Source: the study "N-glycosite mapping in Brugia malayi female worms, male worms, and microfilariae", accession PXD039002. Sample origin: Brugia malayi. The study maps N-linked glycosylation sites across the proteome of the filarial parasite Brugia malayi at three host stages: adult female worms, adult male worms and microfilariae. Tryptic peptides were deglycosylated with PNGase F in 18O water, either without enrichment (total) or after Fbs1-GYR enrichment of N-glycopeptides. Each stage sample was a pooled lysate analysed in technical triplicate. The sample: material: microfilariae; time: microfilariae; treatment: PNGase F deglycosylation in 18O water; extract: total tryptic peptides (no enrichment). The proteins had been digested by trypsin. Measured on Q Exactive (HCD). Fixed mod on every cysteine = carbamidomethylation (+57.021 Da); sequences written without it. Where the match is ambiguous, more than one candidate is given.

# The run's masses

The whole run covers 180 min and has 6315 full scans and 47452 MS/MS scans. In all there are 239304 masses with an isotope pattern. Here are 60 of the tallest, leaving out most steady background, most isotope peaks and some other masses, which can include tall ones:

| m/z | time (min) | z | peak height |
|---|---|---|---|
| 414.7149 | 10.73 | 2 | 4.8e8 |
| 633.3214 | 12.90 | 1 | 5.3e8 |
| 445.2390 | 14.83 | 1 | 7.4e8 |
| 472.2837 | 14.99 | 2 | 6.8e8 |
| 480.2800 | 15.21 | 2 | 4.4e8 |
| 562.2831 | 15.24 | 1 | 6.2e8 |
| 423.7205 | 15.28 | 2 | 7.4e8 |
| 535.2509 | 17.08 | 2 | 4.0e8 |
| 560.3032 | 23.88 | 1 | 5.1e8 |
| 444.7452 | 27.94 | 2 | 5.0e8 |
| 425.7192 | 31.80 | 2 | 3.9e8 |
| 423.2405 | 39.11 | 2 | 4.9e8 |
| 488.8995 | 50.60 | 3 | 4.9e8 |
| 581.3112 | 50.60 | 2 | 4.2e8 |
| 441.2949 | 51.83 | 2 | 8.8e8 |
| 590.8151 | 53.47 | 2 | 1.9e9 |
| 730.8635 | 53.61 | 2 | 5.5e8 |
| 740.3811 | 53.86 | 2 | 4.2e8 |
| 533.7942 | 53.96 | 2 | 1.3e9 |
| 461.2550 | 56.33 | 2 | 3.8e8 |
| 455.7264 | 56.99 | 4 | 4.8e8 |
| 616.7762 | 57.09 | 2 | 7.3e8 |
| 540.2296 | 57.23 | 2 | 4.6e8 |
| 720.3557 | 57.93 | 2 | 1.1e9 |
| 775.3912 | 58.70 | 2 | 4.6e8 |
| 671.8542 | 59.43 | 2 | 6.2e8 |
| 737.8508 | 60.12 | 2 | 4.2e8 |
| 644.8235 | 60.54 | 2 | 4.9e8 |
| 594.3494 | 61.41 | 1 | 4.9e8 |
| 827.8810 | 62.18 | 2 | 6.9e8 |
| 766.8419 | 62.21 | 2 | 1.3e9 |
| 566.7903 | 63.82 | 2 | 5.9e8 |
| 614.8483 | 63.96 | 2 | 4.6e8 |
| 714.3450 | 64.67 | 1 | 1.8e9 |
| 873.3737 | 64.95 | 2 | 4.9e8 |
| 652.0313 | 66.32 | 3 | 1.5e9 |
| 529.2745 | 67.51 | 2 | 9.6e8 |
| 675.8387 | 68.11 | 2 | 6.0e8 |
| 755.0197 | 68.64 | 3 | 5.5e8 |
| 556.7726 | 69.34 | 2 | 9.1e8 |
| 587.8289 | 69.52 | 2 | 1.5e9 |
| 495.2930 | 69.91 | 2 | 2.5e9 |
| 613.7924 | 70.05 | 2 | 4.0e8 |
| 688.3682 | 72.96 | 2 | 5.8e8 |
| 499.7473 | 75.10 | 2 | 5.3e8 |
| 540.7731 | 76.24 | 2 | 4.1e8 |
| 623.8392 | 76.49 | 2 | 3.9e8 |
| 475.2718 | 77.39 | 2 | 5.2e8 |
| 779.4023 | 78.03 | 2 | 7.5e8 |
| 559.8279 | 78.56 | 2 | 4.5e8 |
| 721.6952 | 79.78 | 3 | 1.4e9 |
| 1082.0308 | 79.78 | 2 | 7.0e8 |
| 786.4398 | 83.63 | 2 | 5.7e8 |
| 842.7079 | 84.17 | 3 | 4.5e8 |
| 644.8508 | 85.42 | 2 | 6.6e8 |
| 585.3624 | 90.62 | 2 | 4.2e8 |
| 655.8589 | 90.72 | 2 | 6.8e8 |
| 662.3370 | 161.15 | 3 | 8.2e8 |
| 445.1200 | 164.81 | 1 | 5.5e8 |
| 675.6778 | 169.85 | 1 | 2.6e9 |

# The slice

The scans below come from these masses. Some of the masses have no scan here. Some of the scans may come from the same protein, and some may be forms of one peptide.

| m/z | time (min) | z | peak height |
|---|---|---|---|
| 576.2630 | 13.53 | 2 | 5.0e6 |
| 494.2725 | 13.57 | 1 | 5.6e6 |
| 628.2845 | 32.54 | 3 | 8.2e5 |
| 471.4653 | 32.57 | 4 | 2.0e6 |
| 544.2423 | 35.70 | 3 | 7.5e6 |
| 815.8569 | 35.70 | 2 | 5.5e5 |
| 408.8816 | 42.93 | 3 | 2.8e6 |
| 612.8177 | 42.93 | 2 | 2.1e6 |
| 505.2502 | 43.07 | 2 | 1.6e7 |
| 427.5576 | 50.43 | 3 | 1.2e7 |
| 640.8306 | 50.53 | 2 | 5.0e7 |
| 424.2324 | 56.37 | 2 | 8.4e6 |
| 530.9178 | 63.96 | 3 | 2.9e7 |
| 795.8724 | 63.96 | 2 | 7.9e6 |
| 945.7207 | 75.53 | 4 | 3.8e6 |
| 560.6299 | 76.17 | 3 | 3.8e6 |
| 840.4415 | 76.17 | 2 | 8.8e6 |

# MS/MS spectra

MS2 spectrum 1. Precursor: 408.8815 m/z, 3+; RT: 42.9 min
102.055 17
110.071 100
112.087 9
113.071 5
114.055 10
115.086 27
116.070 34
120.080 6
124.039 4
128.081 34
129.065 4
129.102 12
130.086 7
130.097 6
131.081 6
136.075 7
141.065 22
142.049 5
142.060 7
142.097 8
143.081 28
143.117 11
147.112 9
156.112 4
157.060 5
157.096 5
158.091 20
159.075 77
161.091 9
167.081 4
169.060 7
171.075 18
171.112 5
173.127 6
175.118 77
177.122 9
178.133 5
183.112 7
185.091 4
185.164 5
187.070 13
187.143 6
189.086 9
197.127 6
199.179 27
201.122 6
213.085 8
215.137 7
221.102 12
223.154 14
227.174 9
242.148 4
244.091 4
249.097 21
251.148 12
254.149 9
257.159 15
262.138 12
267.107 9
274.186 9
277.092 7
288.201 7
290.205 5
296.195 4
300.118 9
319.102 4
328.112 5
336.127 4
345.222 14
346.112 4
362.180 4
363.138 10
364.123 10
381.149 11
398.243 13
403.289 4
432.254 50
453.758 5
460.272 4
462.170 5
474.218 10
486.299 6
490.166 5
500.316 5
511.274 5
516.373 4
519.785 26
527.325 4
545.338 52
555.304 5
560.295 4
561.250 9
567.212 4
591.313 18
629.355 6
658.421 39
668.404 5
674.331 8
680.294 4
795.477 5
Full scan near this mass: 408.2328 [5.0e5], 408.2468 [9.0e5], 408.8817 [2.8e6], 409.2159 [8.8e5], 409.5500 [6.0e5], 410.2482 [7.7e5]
Fragment assignments: 175.12 = y1, 274.19 = y2, 345.22 = y3, 432.25 = y4, 545.34 = y5, 658.42 = y6, 795.48 = y7, 398.24 = y7^2, 519.79 = y9^2, 555.30 = y10^2, 187.07 = b2, 567.21 = b5, 680.29 = b6, 158.09 = y1-NH3, 257.16 = y2-NH3, 527.33 = y5-H2O, 453.76 = y8-H2O^2, 511.27 = y9-NH3^2, 169.06 = b2-H2O, 159.08 = a2, 143.12 = internal AV-CO, 171.11 = internal AV, 173.13 = internal LS-CO, 183.11 = internal LS-H2O, 199.18 = internal LL-CO, 201.12 = internal LS, 223.15 = internal HL-CO, 227.17 = internal LL, 244.09 = internal NE, 249.10 = internal EH-H2O, 251.15 = internal HL, 267.11 = internal EH, 363.14 = internal NEH-H2O, 381.15 = internal NEH, 102.06 = immonium E, 110.07 = immonium H, 112.09 = immonium R-NH3
Assignment: DANEHLLSAVR
Probability correct: 0.99

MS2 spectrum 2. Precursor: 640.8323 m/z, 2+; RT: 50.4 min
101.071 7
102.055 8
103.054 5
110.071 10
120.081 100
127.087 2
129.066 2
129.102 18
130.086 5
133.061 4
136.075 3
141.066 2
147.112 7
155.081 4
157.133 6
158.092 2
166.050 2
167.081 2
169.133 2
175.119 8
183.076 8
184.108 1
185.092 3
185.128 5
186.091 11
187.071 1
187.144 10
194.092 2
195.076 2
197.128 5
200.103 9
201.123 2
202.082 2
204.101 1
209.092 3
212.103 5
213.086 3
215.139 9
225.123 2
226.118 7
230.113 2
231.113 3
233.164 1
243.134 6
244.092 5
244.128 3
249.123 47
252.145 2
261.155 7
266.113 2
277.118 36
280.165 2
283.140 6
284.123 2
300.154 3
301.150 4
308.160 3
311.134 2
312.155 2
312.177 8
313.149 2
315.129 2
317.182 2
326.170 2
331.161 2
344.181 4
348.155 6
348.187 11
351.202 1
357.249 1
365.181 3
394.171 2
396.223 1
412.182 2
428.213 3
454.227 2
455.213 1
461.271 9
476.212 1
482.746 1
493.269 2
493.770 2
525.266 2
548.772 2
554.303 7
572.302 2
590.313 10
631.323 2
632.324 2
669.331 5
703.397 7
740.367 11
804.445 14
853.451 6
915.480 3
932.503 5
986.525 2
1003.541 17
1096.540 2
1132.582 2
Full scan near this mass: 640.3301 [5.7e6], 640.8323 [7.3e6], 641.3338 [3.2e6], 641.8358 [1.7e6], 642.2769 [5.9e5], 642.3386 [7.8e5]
Fragment assignments: 175.12 = y1, 312.18 = y2, 554.30 = y4, 669.33 = y5, 740.37 = y6, 853.45 = y7, 1096.54 = y9, 548.77 = y9^2, 185.13 = b2, 300.15 = b3, 428.21 = b4, 158.09 = y1-NH3, 482.75 = y8-NH3^2, 157.13 = a2, 632.32 = p-NH3^2, 101.07 = immonium Q, 102.06 = immonium E, 110.07 = immonium H
Assignment: LADQLADLEHR
Probability correct: 0.90
Likely interfering peptide: FEAQTIELSNK (2+), giving 147.11 = y1, 261.16 = y2, 277.12 = b2, 348.16 = b3, 348.19 = y3, 461.27 = y4, 476.21 = b4, 590.31 = y5, 703.40 = y6, 804.45 = y7, 932.50 = y8, 1003.54 = y9, 1132.58 = y10

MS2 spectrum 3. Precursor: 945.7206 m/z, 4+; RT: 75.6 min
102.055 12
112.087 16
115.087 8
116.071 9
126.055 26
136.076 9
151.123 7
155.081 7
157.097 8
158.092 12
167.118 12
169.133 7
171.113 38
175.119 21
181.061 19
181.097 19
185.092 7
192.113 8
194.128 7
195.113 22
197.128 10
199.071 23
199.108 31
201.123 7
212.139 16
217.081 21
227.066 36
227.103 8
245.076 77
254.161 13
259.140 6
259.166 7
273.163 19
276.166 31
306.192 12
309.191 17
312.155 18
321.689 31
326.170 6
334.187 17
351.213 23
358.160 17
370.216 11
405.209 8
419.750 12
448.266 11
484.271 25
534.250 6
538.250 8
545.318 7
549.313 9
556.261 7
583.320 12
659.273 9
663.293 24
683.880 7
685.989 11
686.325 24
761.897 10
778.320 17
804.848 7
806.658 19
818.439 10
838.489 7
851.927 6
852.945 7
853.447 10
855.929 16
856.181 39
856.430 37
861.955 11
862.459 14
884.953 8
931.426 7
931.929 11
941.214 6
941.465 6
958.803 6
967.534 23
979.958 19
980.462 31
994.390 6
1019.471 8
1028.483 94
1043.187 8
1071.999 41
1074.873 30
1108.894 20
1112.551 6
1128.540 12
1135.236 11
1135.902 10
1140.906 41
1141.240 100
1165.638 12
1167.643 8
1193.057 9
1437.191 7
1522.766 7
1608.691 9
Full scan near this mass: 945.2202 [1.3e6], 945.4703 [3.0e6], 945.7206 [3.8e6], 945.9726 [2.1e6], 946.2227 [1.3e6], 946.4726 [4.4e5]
Fragment assignments: 175.12 = y1, 276.17 = y2, 405.21 = y3, 534.25 = y4, 663.29 = y5, 778.32 = y6, 994.39 = y8, 659.27 = y11^2, 1608.69 = y14, 804.85 = y14^2, 931.43 = y16^2, 979.96 = y17^2, 1028.48 = y18^2, 685.99 = y18^3, 1072.00 = y19^2, 1128.54 = y20^2, 1193.06 = y21^2, 1074.87 = y29^3, 1140.91 = y31^3, 855.93 = y31^4, 245.08 = b2, 358.16 = b3, 556.26 = b5, 761.90 = b14^2, 818.44 = b15^2, 861.96 = b16^2, 158.09 = y1-NH3, 259.14 = y2-NH3, 1019.47 = y18-H2O^2, 227.07 = b2-H2O, 538.25 = b5-H2O, 852.95 = b16-H2O^2, 102.06 = a1, 217.08 = a2, 326.17 = internal DIP, 351.21 = internal PPR, 448.27 = internal PPRP, 545.32 = internal PPRPP, 549.31 = internal PTPPR, 112.09 = immonium R-NH3, 686.33 = y18^3 isotope, 853.45 = b16-H2O^2 isotope, 856.18 = y31^4 isotope, 856.43 = y31^4 2nd isotope, 862.46 = b16^2 isotope, 931.93 = y16^2 isotope, 980.46 = y17^2 isotope, 1141.24 = y31^3 isotope
Assignment: EDIPTPPRPPPPVEISPPPRPPPPPETDDEEETR isolated at M+2
Probability correct: 0.99

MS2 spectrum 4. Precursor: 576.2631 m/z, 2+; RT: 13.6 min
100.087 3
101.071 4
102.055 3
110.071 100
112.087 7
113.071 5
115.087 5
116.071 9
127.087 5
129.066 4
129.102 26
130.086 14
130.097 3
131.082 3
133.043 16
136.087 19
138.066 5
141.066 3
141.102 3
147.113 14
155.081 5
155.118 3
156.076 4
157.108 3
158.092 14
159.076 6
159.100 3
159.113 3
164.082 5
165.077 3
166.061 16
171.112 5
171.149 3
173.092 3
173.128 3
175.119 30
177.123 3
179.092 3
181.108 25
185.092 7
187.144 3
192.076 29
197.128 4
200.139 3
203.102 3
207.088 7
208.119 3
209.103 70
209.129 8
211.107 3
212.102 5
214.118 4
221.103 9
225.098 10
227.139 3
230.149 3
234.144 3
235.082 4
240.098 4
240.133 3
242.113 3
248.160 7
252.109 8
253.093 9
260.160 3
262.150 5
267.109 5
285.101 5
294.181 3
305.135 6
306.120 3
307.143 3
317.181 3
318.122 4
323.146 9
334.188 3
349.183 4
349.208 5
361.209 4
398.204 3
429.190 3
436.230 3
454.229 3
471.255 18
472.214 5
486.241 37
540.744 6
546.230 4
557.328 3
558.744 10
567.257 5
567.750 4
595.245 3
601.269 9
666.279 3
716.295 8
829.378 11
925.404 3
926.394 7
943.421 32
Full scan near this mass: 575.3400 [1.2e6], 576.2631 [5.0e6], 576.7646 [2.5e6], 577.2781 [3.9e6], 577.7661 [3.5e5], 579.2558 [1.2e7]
Fragment assignments: 175.12 = y1, 262.15 = y2, 349.18 = y3, 486.24 = y4, 601.27 = y5, 716.30 = y6, 829.38 = y7, 943.42 = y8, 472.21 = y8^2, 540.74 = y9^2, 209.10 = b2, 323.15 = b3, 436.23 = b4, 666.28 = b6, 157.11 = y1-H2O, 158.09 = y1-NH3, 925.40 = y8-H2O, 926.39 = y8-NH3, 305.14 = b3-H2O, 306.12 = b3-NH3, 181.11 = a2, 567.26 = p-H2O^2, 567.75 = p-NH3^2, 207.09 = internal HS-H2O, 225.10 = internal HS, 252.11 = internal HN, 253.09 = internal DH, 110.07 = immonium H, 112.09 = immonium R-NH3
Assignment: AHNLDDHSSR
Probability correct: 0.99

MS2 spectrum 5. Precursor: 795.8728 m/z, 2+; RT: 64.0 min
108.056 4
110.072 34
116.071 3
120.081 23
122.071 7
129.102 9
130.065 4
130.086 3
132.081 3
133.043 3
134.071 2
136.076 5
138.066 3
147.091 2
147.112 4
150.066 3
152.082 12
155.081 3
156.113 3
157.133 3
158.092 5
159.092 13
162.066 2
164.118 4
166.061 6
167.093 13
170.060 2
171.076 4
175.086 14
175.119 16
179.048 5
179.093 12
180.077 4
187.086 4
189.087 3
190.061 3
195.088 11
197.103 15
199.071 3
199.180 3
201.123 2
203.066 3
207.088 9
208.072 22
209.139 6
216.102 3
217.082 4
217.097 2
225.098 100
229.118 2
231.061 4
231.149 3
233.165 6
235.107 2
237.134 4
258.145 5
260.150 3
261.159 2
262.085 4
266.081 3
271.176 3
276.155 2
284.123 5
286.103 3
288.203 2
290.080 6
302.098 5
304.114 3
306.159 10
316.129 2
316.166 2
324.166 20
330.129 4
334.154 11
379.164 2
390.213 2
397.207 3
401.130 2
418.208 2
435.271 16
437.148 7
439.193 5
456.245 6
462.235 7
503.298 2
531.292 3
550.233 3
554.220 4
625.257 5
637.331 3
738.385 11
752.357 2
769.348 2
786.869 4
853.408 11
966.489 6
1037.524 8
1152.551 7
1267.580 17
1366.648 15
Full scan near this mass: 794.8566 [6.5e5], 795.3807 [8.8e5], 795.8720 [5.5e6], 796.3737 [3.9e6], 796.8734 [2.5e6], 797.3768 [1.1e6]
Fragment assignments: 175.12 = y1, 288.20 = y2, 435.27 = y3, 637.33 = y5, 738.39 = y6, 853.41 = y7, 966.49 = y8, 1037.52 = y9, 1152.55 = y10, 1267.58 = y11, 1366.65 = y12, 752.36 = y13^2, 225.10 = b2, 324.17 = b3, 439.19 = b4, 554.22 = b5, 625.26 = b6, 158.09 = y1-NH3, 271.18 = y2-NH3, 207.09 = b2-H2O, 306.16 = b3-H2O, 197.10 = a2, 786.87 = p-H2O^2, 171.08 = internal TS-H2O, 189.09 = internal TS, 199.07 = internal DT-H2O, 201.12 = internal ID-CO, 203.07 = internal SD, 209.14 = internal HV-CO, 217.08 = internal DT, 229.12 = internal ID, 231.06 = internal DD, 233.17 = internal FI-CO, 237.13 = internal HV, 261.16 = internal FI, 286.10 = internal DTS-H2O, 302.10 = internal DDA, 304.11 = internal DTS, 330.13 = internal VDD, 110.07 = immonium H, 120.08 = immonium F
Assignment: SHVDDAIDTSDFIR
Probability correct: 0.99

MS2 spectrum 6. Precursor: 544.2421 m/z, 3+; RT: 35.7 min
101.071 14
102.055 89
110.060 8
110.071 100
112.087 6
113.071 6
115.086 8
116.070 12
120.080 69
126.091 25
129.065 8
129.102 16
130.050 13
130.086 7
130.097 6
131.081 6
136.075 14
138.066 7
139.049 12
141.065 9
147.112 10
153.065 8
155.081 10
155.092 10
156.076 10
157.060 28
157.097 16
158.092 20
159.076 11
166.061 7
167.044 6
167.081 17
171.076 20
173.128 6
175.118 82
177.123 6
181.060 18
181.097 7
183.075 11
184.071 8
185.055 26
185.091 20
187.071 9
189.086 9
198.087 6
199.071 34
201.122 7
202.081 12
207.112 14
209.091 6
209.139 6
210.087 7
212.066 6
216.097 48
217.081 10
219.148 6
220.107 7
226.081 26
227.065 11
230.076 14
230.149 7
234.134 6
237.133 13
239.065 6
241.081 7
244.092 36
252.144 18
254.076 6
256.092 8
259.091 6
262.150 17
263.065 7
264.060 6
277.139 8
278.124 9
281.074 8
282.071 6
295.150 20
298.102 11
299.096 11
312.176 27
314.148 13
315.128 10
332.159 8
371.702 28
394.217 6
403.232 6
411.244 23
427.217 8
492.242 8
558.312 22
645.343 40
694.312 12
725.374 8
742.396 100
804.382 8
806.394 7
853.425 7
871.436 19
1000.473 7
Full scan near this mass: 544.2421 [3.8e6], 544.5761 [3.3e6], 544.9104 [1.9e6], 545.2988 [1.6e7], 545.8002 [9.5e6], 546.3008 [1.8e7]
Fragment assignments: 175.12 = y1, 312.18 = y2, 411.24 = y3, 558.31 = y4, 645.34 = y5, 742.40 = y6, 371.70 = y6^2, 871.44 = y7, 1000.47 = y8, 694.31 = y12^2, 244.09 = b2, 315.13 = b3, 158.09 = y1-NH3, 295.15 = y2-NH3, 394.22 = y3-NH3, 725.37 = y6-NH3, 853.43 = y7-H2O, 427.22 = y7-H2O^2, 226.08 = b2-H2O, 227.07 = b2-NH3, 298.10 = b3-NH3, 216.10 = a2, 157.10 = internal PS-CO, 159.08 = internal AD-CO, 167.08 = internal PS-H2O, 184.07 = internal NS-H2O, 185.09 = internal PS, 187.07 = internal AD, 189.09 = internal SE-CO, 199.07 = internal SE-H2O, 202.08 = internal NS, 209.14 = internal VH-CO, 217.08 = internal SE, 230.08 = internal DN, 237.13 = internal VH, 241.08 = internal EE-H2O, 259.09 = internal EE, 314.15 = internal PSF-H2O, 332.16 = internal PSF, 102.06 = immonium E, 110.07 = immonium H, 112.09 = immonium R-NH3, 120.08 = immonium F
Assignment: NEADNSEEPSFVHR
Probability correct: 0.99

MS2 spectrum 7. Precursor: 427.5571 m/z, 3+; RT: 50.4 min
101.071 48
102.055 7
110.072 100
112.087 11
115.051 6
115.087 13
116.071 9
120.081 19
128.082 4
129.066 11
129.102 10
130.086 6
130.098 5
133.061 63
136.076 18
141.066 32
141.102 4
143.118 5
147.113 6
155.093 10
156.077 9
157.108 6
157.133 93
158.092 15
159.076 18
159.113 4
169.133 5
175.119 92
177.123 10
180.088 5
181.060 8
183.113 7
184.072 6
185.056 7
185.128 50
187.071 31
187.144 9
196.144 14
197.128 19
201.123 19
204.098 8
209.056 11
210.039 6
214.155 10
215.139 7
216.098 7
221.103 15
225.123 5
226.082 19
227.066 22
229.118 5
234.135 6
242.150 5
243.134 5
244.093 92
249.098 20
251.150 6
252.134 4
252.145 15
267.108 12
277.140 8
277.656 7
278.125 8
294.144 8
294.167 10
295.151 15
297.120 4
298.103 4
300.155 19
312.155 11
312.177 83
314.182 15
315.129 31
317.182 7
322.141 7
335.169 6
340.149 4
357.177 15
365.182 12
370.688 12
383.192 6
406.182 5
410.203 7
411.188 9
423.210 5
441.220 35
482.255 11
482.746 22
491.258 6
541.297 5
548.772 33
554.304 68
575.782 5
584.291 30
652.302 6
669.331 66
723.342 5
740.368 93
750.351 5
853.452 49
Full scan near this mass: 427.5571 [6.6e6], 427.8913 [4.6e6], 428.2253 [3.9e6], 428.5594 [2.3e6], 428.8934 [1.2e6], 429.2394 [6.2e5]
The same neutral mass as scan 2, in a different charge state and at about the same time. The peaks in common include that scan's b3, y1, y2, y4, y5, y6, y7 and y9^2.
Fragment assignments: 175.12 = y1, 312.18 = y2, 441.22 = y3, 554.30 = y4, 277.66 = y4^2, 669.33 = y5, 335.17 = y5^2, 740.37 = y6, 370.69 = y6^2, 853.45 = y7, 491.26 = y8^2, 548.77 = y9^2, 584.29 = y10^2, 185.13 = b2, 300.16 = b3, 541.30 = b5, 157.11 = y1-H2O, 158.09 = y1-NH3, 294.17 = y2-H2O, 295.15 = y2-NH3, 423.21 = y3-H2O, 652.30 = y5-NH3, 723.34 = y6-NH3, 482.26 = y8-H2O^2, 482.75 = y8-NH3^2, 575.78 = y10-NH3^2, 410.20 = b4-H2O, 411.19 = b4-NH3, 157.13 = a2, 159.08 = internal AD-CO, 187.07 = internal AD, 201.12 = internal DL-CO, 214.16 = internal QL-CO, 215.14 = internal LE-CO, 216.10 = internal DQ-CO, 225.12 = internal LE-H2O, 229.12 = internal DL, 242.15 = internal QL, 243.13 = internal LE, 244.09 = internal DQ, 249.10 = internal EH-H2O, 267.11 = internal EH, 315.13 = internal ADQ, 357.18 = internal DQL, 101.07 = immonium Q, 102.06 = immonium E, 110.07 = immonium H, 112.09 = immonium R-NH3
Assignment: LADQLADLEHR
Probability correct: 0.99

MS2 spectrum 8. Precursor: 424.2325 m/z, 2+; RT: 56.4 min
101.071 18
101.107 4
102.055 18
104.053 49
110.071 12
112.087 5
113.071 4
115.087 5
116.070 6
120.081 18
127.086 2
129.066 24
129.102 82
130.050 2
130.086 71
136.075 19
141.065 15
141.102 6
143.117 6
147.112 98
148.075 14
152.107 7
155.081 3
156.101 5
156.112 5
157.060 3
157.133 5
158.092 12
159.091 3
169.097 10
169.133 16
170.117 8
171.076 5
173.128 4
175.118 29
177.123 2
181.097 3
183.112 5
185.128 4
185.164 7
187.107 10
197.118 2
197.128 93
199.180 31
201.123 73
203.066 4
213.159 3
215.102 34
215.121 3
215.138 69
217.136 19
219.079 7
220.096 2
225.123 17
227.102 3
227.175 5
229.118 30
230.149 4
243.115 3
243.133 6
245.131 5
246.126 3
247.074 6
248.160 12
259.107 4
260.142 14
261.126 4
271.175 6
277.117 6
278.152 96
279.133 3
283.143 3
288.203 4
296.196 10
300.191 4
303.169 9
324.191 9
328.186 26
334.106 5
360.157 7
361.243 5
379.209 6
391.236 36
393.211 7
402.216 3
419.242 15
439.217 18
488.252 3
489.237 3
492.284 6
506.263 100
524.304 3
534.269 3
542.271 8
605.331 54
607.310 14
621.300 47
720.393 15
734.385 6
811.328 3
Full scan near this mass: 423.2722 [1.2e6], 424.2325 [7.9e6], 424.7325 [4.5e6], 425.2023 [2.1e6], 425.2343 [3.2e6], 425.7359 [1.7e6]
Fragment assignments: 147.11 = y1, 278.15 = y2, 391.24 = y3, 506.26 = y4, 605.33 = y5, 303.17 = y5^2, 243.13 = b2, 129.10 = y1-H2O, 130.09 = y1-NH3, 260.14 = y2-H2O, 261.13 = y2-NH3, 488.25 = y4-H2O, 489.24 = y4-NH3, 225.12 = b2-H2O, 324.19 = b3-H2O, 439.22 = b4-H2O, 102.06 = a1, 215.14 = a2, 185.16 = internal LV-CO, 187.11 = internal VD-CO, 201.12 = internal DI-CO, 213.16 = internal LV, 215.10 = internal VD, 217.14 = internal IM-CO, 229.12 = internal DI, 245.13 = internal IM, 328.19 = internal LVD, 360.16 = internal DIM, 101.11 = immonium K, 104.05 = immonium M
Assignment: ELVDIMK
Probability correct: 0.99

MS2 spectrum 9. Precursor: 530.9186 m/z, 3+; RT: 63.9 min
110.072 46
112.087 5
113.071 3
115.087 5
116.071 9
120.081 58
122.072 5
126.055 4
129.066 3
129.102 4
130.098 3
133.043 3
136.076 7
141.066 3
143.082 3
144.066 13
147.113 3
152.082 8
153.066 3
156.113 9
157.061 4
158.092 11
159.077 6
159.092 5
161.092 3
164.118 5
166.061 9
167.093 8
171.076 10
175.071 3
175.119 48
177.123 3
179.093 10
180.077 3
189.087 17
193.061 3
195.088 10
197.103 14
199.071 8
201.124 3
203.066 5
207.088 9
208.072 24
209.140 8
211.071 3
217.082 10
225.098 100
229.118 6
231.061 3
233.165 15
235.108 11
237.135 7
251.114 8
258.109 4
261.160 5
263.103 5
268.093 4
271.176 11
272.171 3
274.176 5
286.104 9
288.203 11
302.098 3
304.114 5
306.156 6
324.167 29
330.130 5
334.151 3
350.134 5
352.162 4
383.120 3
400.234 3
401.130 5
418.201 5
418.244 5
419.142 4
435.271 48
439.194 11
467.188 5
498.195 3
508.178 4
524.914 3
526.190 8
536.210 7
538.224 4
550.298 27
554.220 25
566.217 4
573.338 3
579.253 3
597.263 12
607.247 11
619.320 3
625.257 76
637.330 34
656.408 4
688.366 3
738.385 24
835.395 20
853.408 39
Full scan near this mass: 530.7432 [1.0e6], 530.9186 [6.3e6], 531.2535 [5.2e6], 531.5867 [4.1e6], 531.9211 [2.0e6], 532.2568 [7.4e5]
The same neutral mass as scan 5, at another charge and at about the same time. Recurring here: scan 5's b5, b6, y1, y2, y3, y5, y6 and y7.
Fragment assignments: 175.12 = y1, 288.20 = y2, 435.27 = y3, 550.30 = y4, 637.33 = y5, 738.39 = y6, 853.41 = y7, 225.10 = b2, 324.17 = b3, 439.19 = b4, 554.22 = b5, 625.26 = b6, 158.09 = y1-NH3, 271.18 = y2-NH3, 418.24 = y3-NH3, 619.32 = y5-H2O, 835.40 = y7-H2O, 418.20 = y7-H2O^2, 207.09 = b2-H2O, 306.16 = b3-H2O, 536.21 = b5-H2O, 607.25 = b6-H2O, 197.10 = a2, 597.26 = a6, 524.91 = p-H2O^3, 161.09 = internal TS-CO, 171.08 = internal TS-H2O, 175.07 = internal SD-CO, 189.09 = internal TS, 199.07 = internal DT-H2O, 201.12 = internal ID-CO, 203.07 = internal SD, 209.14 = internal HV-CO, 217.08 = internal DT, 229.12 = internal ID, 231.06 = internal DD, 233.17 = internal FI-CO, 235.11 = internal DF-CO, 237.14 = internal HV, 261.16 = internal FI, 263.10 = internal DF, 286.10 = internal DTS-H2O, 302.10 = internal DDA, 304.11 = internal DTS, 330.13 = internal VDD, 350.13 = internal SDF, 352.16 = internal HVD, 419.14 = internal DTSD, 467.19 = internal HVDD, 110.07 = immonium H, 112.09 = immonium R-NH3, 120.08 = immonium F
Assignment: SHVDDAIDTSDFIR
Probability correct: 0.99

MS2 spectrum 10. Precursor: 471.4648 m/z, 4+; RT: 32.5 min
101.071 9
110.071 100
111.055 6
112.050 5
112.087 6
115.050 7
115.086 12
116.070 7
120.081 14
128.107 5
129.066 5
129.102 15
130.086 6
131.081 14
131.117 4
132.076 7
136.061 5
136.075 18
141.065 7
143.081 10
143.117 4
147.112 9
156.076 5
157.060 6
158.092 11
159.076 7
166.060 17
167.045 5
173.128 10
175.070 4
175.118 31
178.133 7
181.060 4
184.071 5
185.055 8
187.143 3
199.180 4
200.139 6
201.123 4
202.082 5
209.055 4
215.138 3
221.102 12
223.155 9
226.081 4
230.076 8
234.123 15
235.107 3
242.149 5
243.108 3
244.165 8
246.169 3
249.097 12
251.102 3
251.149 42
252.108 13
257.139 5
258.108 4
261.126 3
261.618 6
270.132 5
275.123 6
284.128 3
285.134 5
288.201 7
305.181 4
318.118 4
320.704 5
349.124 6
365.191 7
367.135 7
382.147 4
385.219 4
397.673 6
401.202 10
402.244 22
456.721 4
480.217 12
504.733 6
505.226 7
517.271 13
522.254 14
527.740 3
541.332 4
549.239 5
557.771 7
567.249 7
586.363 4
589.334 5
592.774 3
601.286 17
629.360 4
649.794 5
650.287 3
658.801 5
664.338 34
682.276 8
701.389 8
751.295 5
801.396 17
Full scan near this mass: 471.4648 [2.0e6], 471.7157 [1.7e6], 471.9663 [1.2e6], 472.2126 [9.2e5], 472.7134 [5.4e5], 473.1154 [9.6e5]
Fragment assignments: 175.12 = y1, 288.20 = y2, 402.24 = y3, 517.27 = y4, 664.34 = y5, 801.40 = y6, 401.20 = y6^2, 522.25 = y8^2, 557.77 = y9^2, 601.29 = y10^2, 658.80 = y11^2, 251.15 = b2, 365.19 = b3, 480.22 = b4, 567.25 = b5, 284.13 = b5^2, 682.28 = b6, 158.09 = y1-NH3, 385.22 = y3-NH3, 456.72 = y7-NH3^2, 592.77 = y10-NH3^2, 649.79 = y11-H2O^2, 650.29 = y11-NH3^2, 549.24 = b5-H2O, 275.12 = b5-H2O^2, 751.30 = b7-H2O, 223.16 = a2, 131.08 = internal SA-CO, 141.07 = internal SA-H2O, 159.08 = internal SA, 202.08 = internal ND-CO, 230.08 = internal ND, 243.11 = internal NQ, 252.11 = internal HN, 257.14 = internal HF-CO, 285.13 = internal HF, 367.14 = internal HND, 101.07 = immonium Q, 110.07 = immonium H, 112.09 = immonium R-NH3, 120.08 = immonium F
Assignment: LHNDSDSANQHFDNLR
Probability correct: 0.99

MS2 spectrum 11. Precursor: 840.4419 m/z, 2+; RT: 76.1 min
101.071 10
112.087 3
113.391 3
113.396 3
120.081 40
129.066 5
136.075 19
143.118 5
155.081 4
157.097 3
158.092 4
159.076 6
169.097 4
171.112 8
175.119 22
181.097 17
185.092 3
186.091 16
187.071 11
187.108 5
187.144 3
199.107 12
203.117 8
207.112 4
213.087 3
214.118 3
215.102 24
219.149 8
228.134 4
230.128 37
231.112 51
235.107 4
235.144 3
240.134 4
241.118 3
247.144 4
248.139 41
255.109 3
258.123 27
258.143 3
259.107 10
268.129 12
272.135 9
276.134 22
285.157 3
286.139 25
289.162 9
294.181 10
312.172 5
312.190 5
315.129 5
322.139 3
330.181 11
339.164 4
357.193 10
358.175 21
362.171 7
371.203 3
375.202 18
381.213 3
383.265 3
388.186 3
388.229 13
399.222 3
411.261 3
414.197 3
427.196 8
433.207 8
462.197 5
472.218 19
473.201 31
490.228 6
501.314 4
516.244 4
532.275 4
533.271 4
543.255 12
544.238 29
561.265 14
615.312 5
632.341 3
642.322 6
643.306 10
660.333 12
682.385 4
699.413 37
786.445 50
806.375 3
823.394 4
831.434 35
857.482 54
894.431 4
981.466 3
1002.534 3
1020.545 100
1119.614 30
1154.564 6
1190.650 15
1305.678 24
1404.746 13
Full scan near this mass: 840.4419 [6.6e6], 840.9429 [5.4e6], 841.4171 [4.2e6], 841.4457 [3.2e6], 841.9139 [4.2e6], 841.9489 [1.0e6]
Fragment assignments: 175.12 = y1, 289.16 = y2, 388.23 = y3, 501.31 = y4, 699.41 = y6, 786.45 = y7, 857.48 = y8, 1020.55 = y9, 1119.61 = y10, 1190.65 = y11, 1305.68 = y12, 1404.75 = y13, 276.13 = b2, 375.20 = b3, 490.23 = b4, 561.27 = b5, 660.33 = b6, 823.39 = b7, 894.43 = b8, 981.47 = b9, 158.09 = y1-NH3, 272.14 = y2-NH3, 371.20 = y3-NH3, 682.39 = y6-NH3, 1002.53 = y9-H2O, 258.12 = b2-H2O, 259.11 = b2-NH3, 357.19 = b3-H2O, 358.18 = b3-NH3, 472.22 = b4-H2O, 473.20 = b4-NH3, 543.26 = b5-H2O, 544.24 = b5-NH3, 642.32 = b6-H2O, 643.31 = b6-NH3, 806.38 = b7-NH3, 101.07 = a1, 248.14 = a2, 533.27 = a5, 632.34 = a6, 831.43 = p-H2O^2, 143.12 = internal AV-CO, 157.10 = internal SP-CO, 159.08 = internal AS, 171.11 = internal AV, 181.10 = internal PT-H2O, 185.09 = internal SP, 187.07 = internal DA, 187.11 = internal VD-CO, 199.11 = internal PT, 207.11 = internal YA-CO, 214.12 = internal VN, 215.10 = internal VD, 219.15 = internal FV-CO, 235.11 = internal YA, 247.14 = internal FV, 286.14 = internal VDA, 294.18 = internal PTI-H2O, 312.19 = internal PTI, 322.14 = internal YAS, 362.17 = internal FVD, 399.22 = internal SPTI, 411.26 = internal PTIV, 433.21 = internal FVDA, 112.09 = immonium R-NH3, 120.08 = immonium F, 136.08 = immonium Y
Assignment: QFVDAVYASPTIVNR
Probability correct: 0.99

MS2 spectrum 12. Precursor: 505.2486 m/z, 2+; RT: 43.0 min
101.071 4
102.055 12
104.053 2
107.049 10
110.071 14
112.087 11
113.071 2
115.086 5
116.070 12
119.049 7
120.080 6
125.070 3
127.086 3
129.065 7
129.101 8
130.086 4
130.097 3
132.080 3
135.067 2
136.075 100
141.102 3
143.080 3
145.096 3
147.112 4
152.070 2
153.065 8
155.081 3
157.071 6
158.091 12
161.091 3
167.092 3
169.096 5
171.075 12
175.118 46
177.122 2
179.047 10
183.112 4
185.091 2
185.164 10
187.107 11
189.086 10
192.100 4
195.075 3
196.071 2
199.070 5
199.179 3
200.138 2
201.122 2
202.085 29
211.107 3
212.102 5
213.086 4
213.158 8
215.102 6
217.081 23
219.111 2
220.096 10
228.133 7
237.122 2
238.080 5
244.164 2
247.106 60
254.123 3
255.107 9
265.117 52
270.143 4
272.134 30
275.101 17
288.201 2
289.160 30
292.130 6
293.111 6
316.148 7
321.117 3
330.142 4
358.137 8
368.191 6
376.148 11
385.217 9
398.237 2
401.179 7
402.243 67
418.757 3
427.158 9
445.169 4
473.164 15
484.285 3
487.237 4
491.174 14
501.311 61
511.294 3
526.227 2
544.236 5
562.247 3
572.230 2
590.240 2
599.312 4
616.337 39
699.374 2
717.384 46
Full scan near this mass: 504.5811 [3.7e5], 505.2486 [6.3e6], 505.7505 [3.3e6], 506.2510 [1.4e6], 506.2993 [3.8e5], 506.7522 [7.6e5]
Fragment assignments: 175.12 = y1, 289.16 = y2, 402.24 = y3, 501.31 = y4, 616.34 = y5, 717.38 = y6, 293.11 = b2, 158.09 = y1-NH3, 272.13 = y2-NH3, 385.22 = y3-NH3, 484.29 = y4-NH3, 599.31 = y5-NH3, 699.37 = y6-H2O, 275.10 = b2-H2O, 376.15 = b3-H2O, 491.17 = b4-H2O, 590.24 = b5-H2O, 102.06 = a1, 265.12 = a2, 185.16 = internal VL-CO, 187.11 = internal DV-CO, 189.09 = internal TD-CO, 199.07 = internal TD-H2O, 200.14 = internal LN-CO, 213.16 = internal VL, 215.10 = internal DV, 217.08 = internal TD, 228.13 = internal LN, 316.15 = internal TDV, 112.09 = immonium R-NH3, 136.08 = immonium Y
Assignment: EYTDVLNR
Probability correct: 0.90

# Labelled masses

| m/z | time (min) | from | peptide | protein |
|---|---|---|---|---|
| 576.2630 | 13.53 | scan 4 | AHNLDDHSSR | Bma-deb-1 |
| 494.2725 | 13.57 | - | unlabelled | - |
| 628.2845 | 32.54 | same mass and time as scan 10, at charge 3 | LHNDSDSANQHFDNLR | Bma-deb-1 |
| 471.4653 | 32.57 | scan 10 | LHNDSDSANQHFDNLR | Bma-deb-1 |
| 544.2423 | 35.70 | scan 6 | NEADNSEEPSFVHR | Bma-deb-1 |
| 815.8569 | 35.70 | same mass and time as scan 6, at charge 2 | NEADNSEEPSFVHR | Bma-deb-1 |
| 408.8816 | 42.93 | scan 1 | DANEHLLSAVR | Bma-deb-1 |
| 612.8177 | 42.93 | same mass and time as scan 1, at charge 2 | DANEHLLSAVR | Bma-deb-1 |
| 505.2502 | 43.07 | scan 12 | EYTDVLNR | Bma-deb-1 |
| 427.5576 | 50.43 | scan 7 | LADQLADLEHR | Bma-deb-1 |
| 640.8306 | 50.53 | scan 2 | LADQLADLEHR | Bma-deb-1 |
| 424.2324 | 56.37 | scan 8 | ELVDIMK | Bma-deb-1 |
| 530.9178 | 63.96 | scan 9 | SHVDDAIDTSDFIR | Bma-deb-1 |
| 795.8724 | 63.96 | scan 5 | SHVDDAIDTSDFIR | Bma-deb-1 |
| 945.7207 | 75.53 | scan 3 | EDIPTPPRPPPPVEISPPPRPPPPPETDDEEETR isolated at M+2 | Bma-deb-1 |
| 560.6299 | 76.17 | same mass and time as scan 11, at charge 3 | QFVDAVYASPTIVNR | Bma-deb-1 |
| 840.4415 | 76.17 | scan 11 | QFVDAVYASPTIVNR | Bma-deb-1 |

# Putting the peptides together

- Scans 1, 2, 3, 4, 5, 6, 7, 8, 9, 10, 11 and 12: 10 peptides of Vinculin (Bma-deb-1, A0A0K0JS71). These scans cover residues 445-455, 476-482, 502-516, 524-533, 578-593, 595-602, 605-618, 663-676, 713-723 and 765-798 of its 992 residues.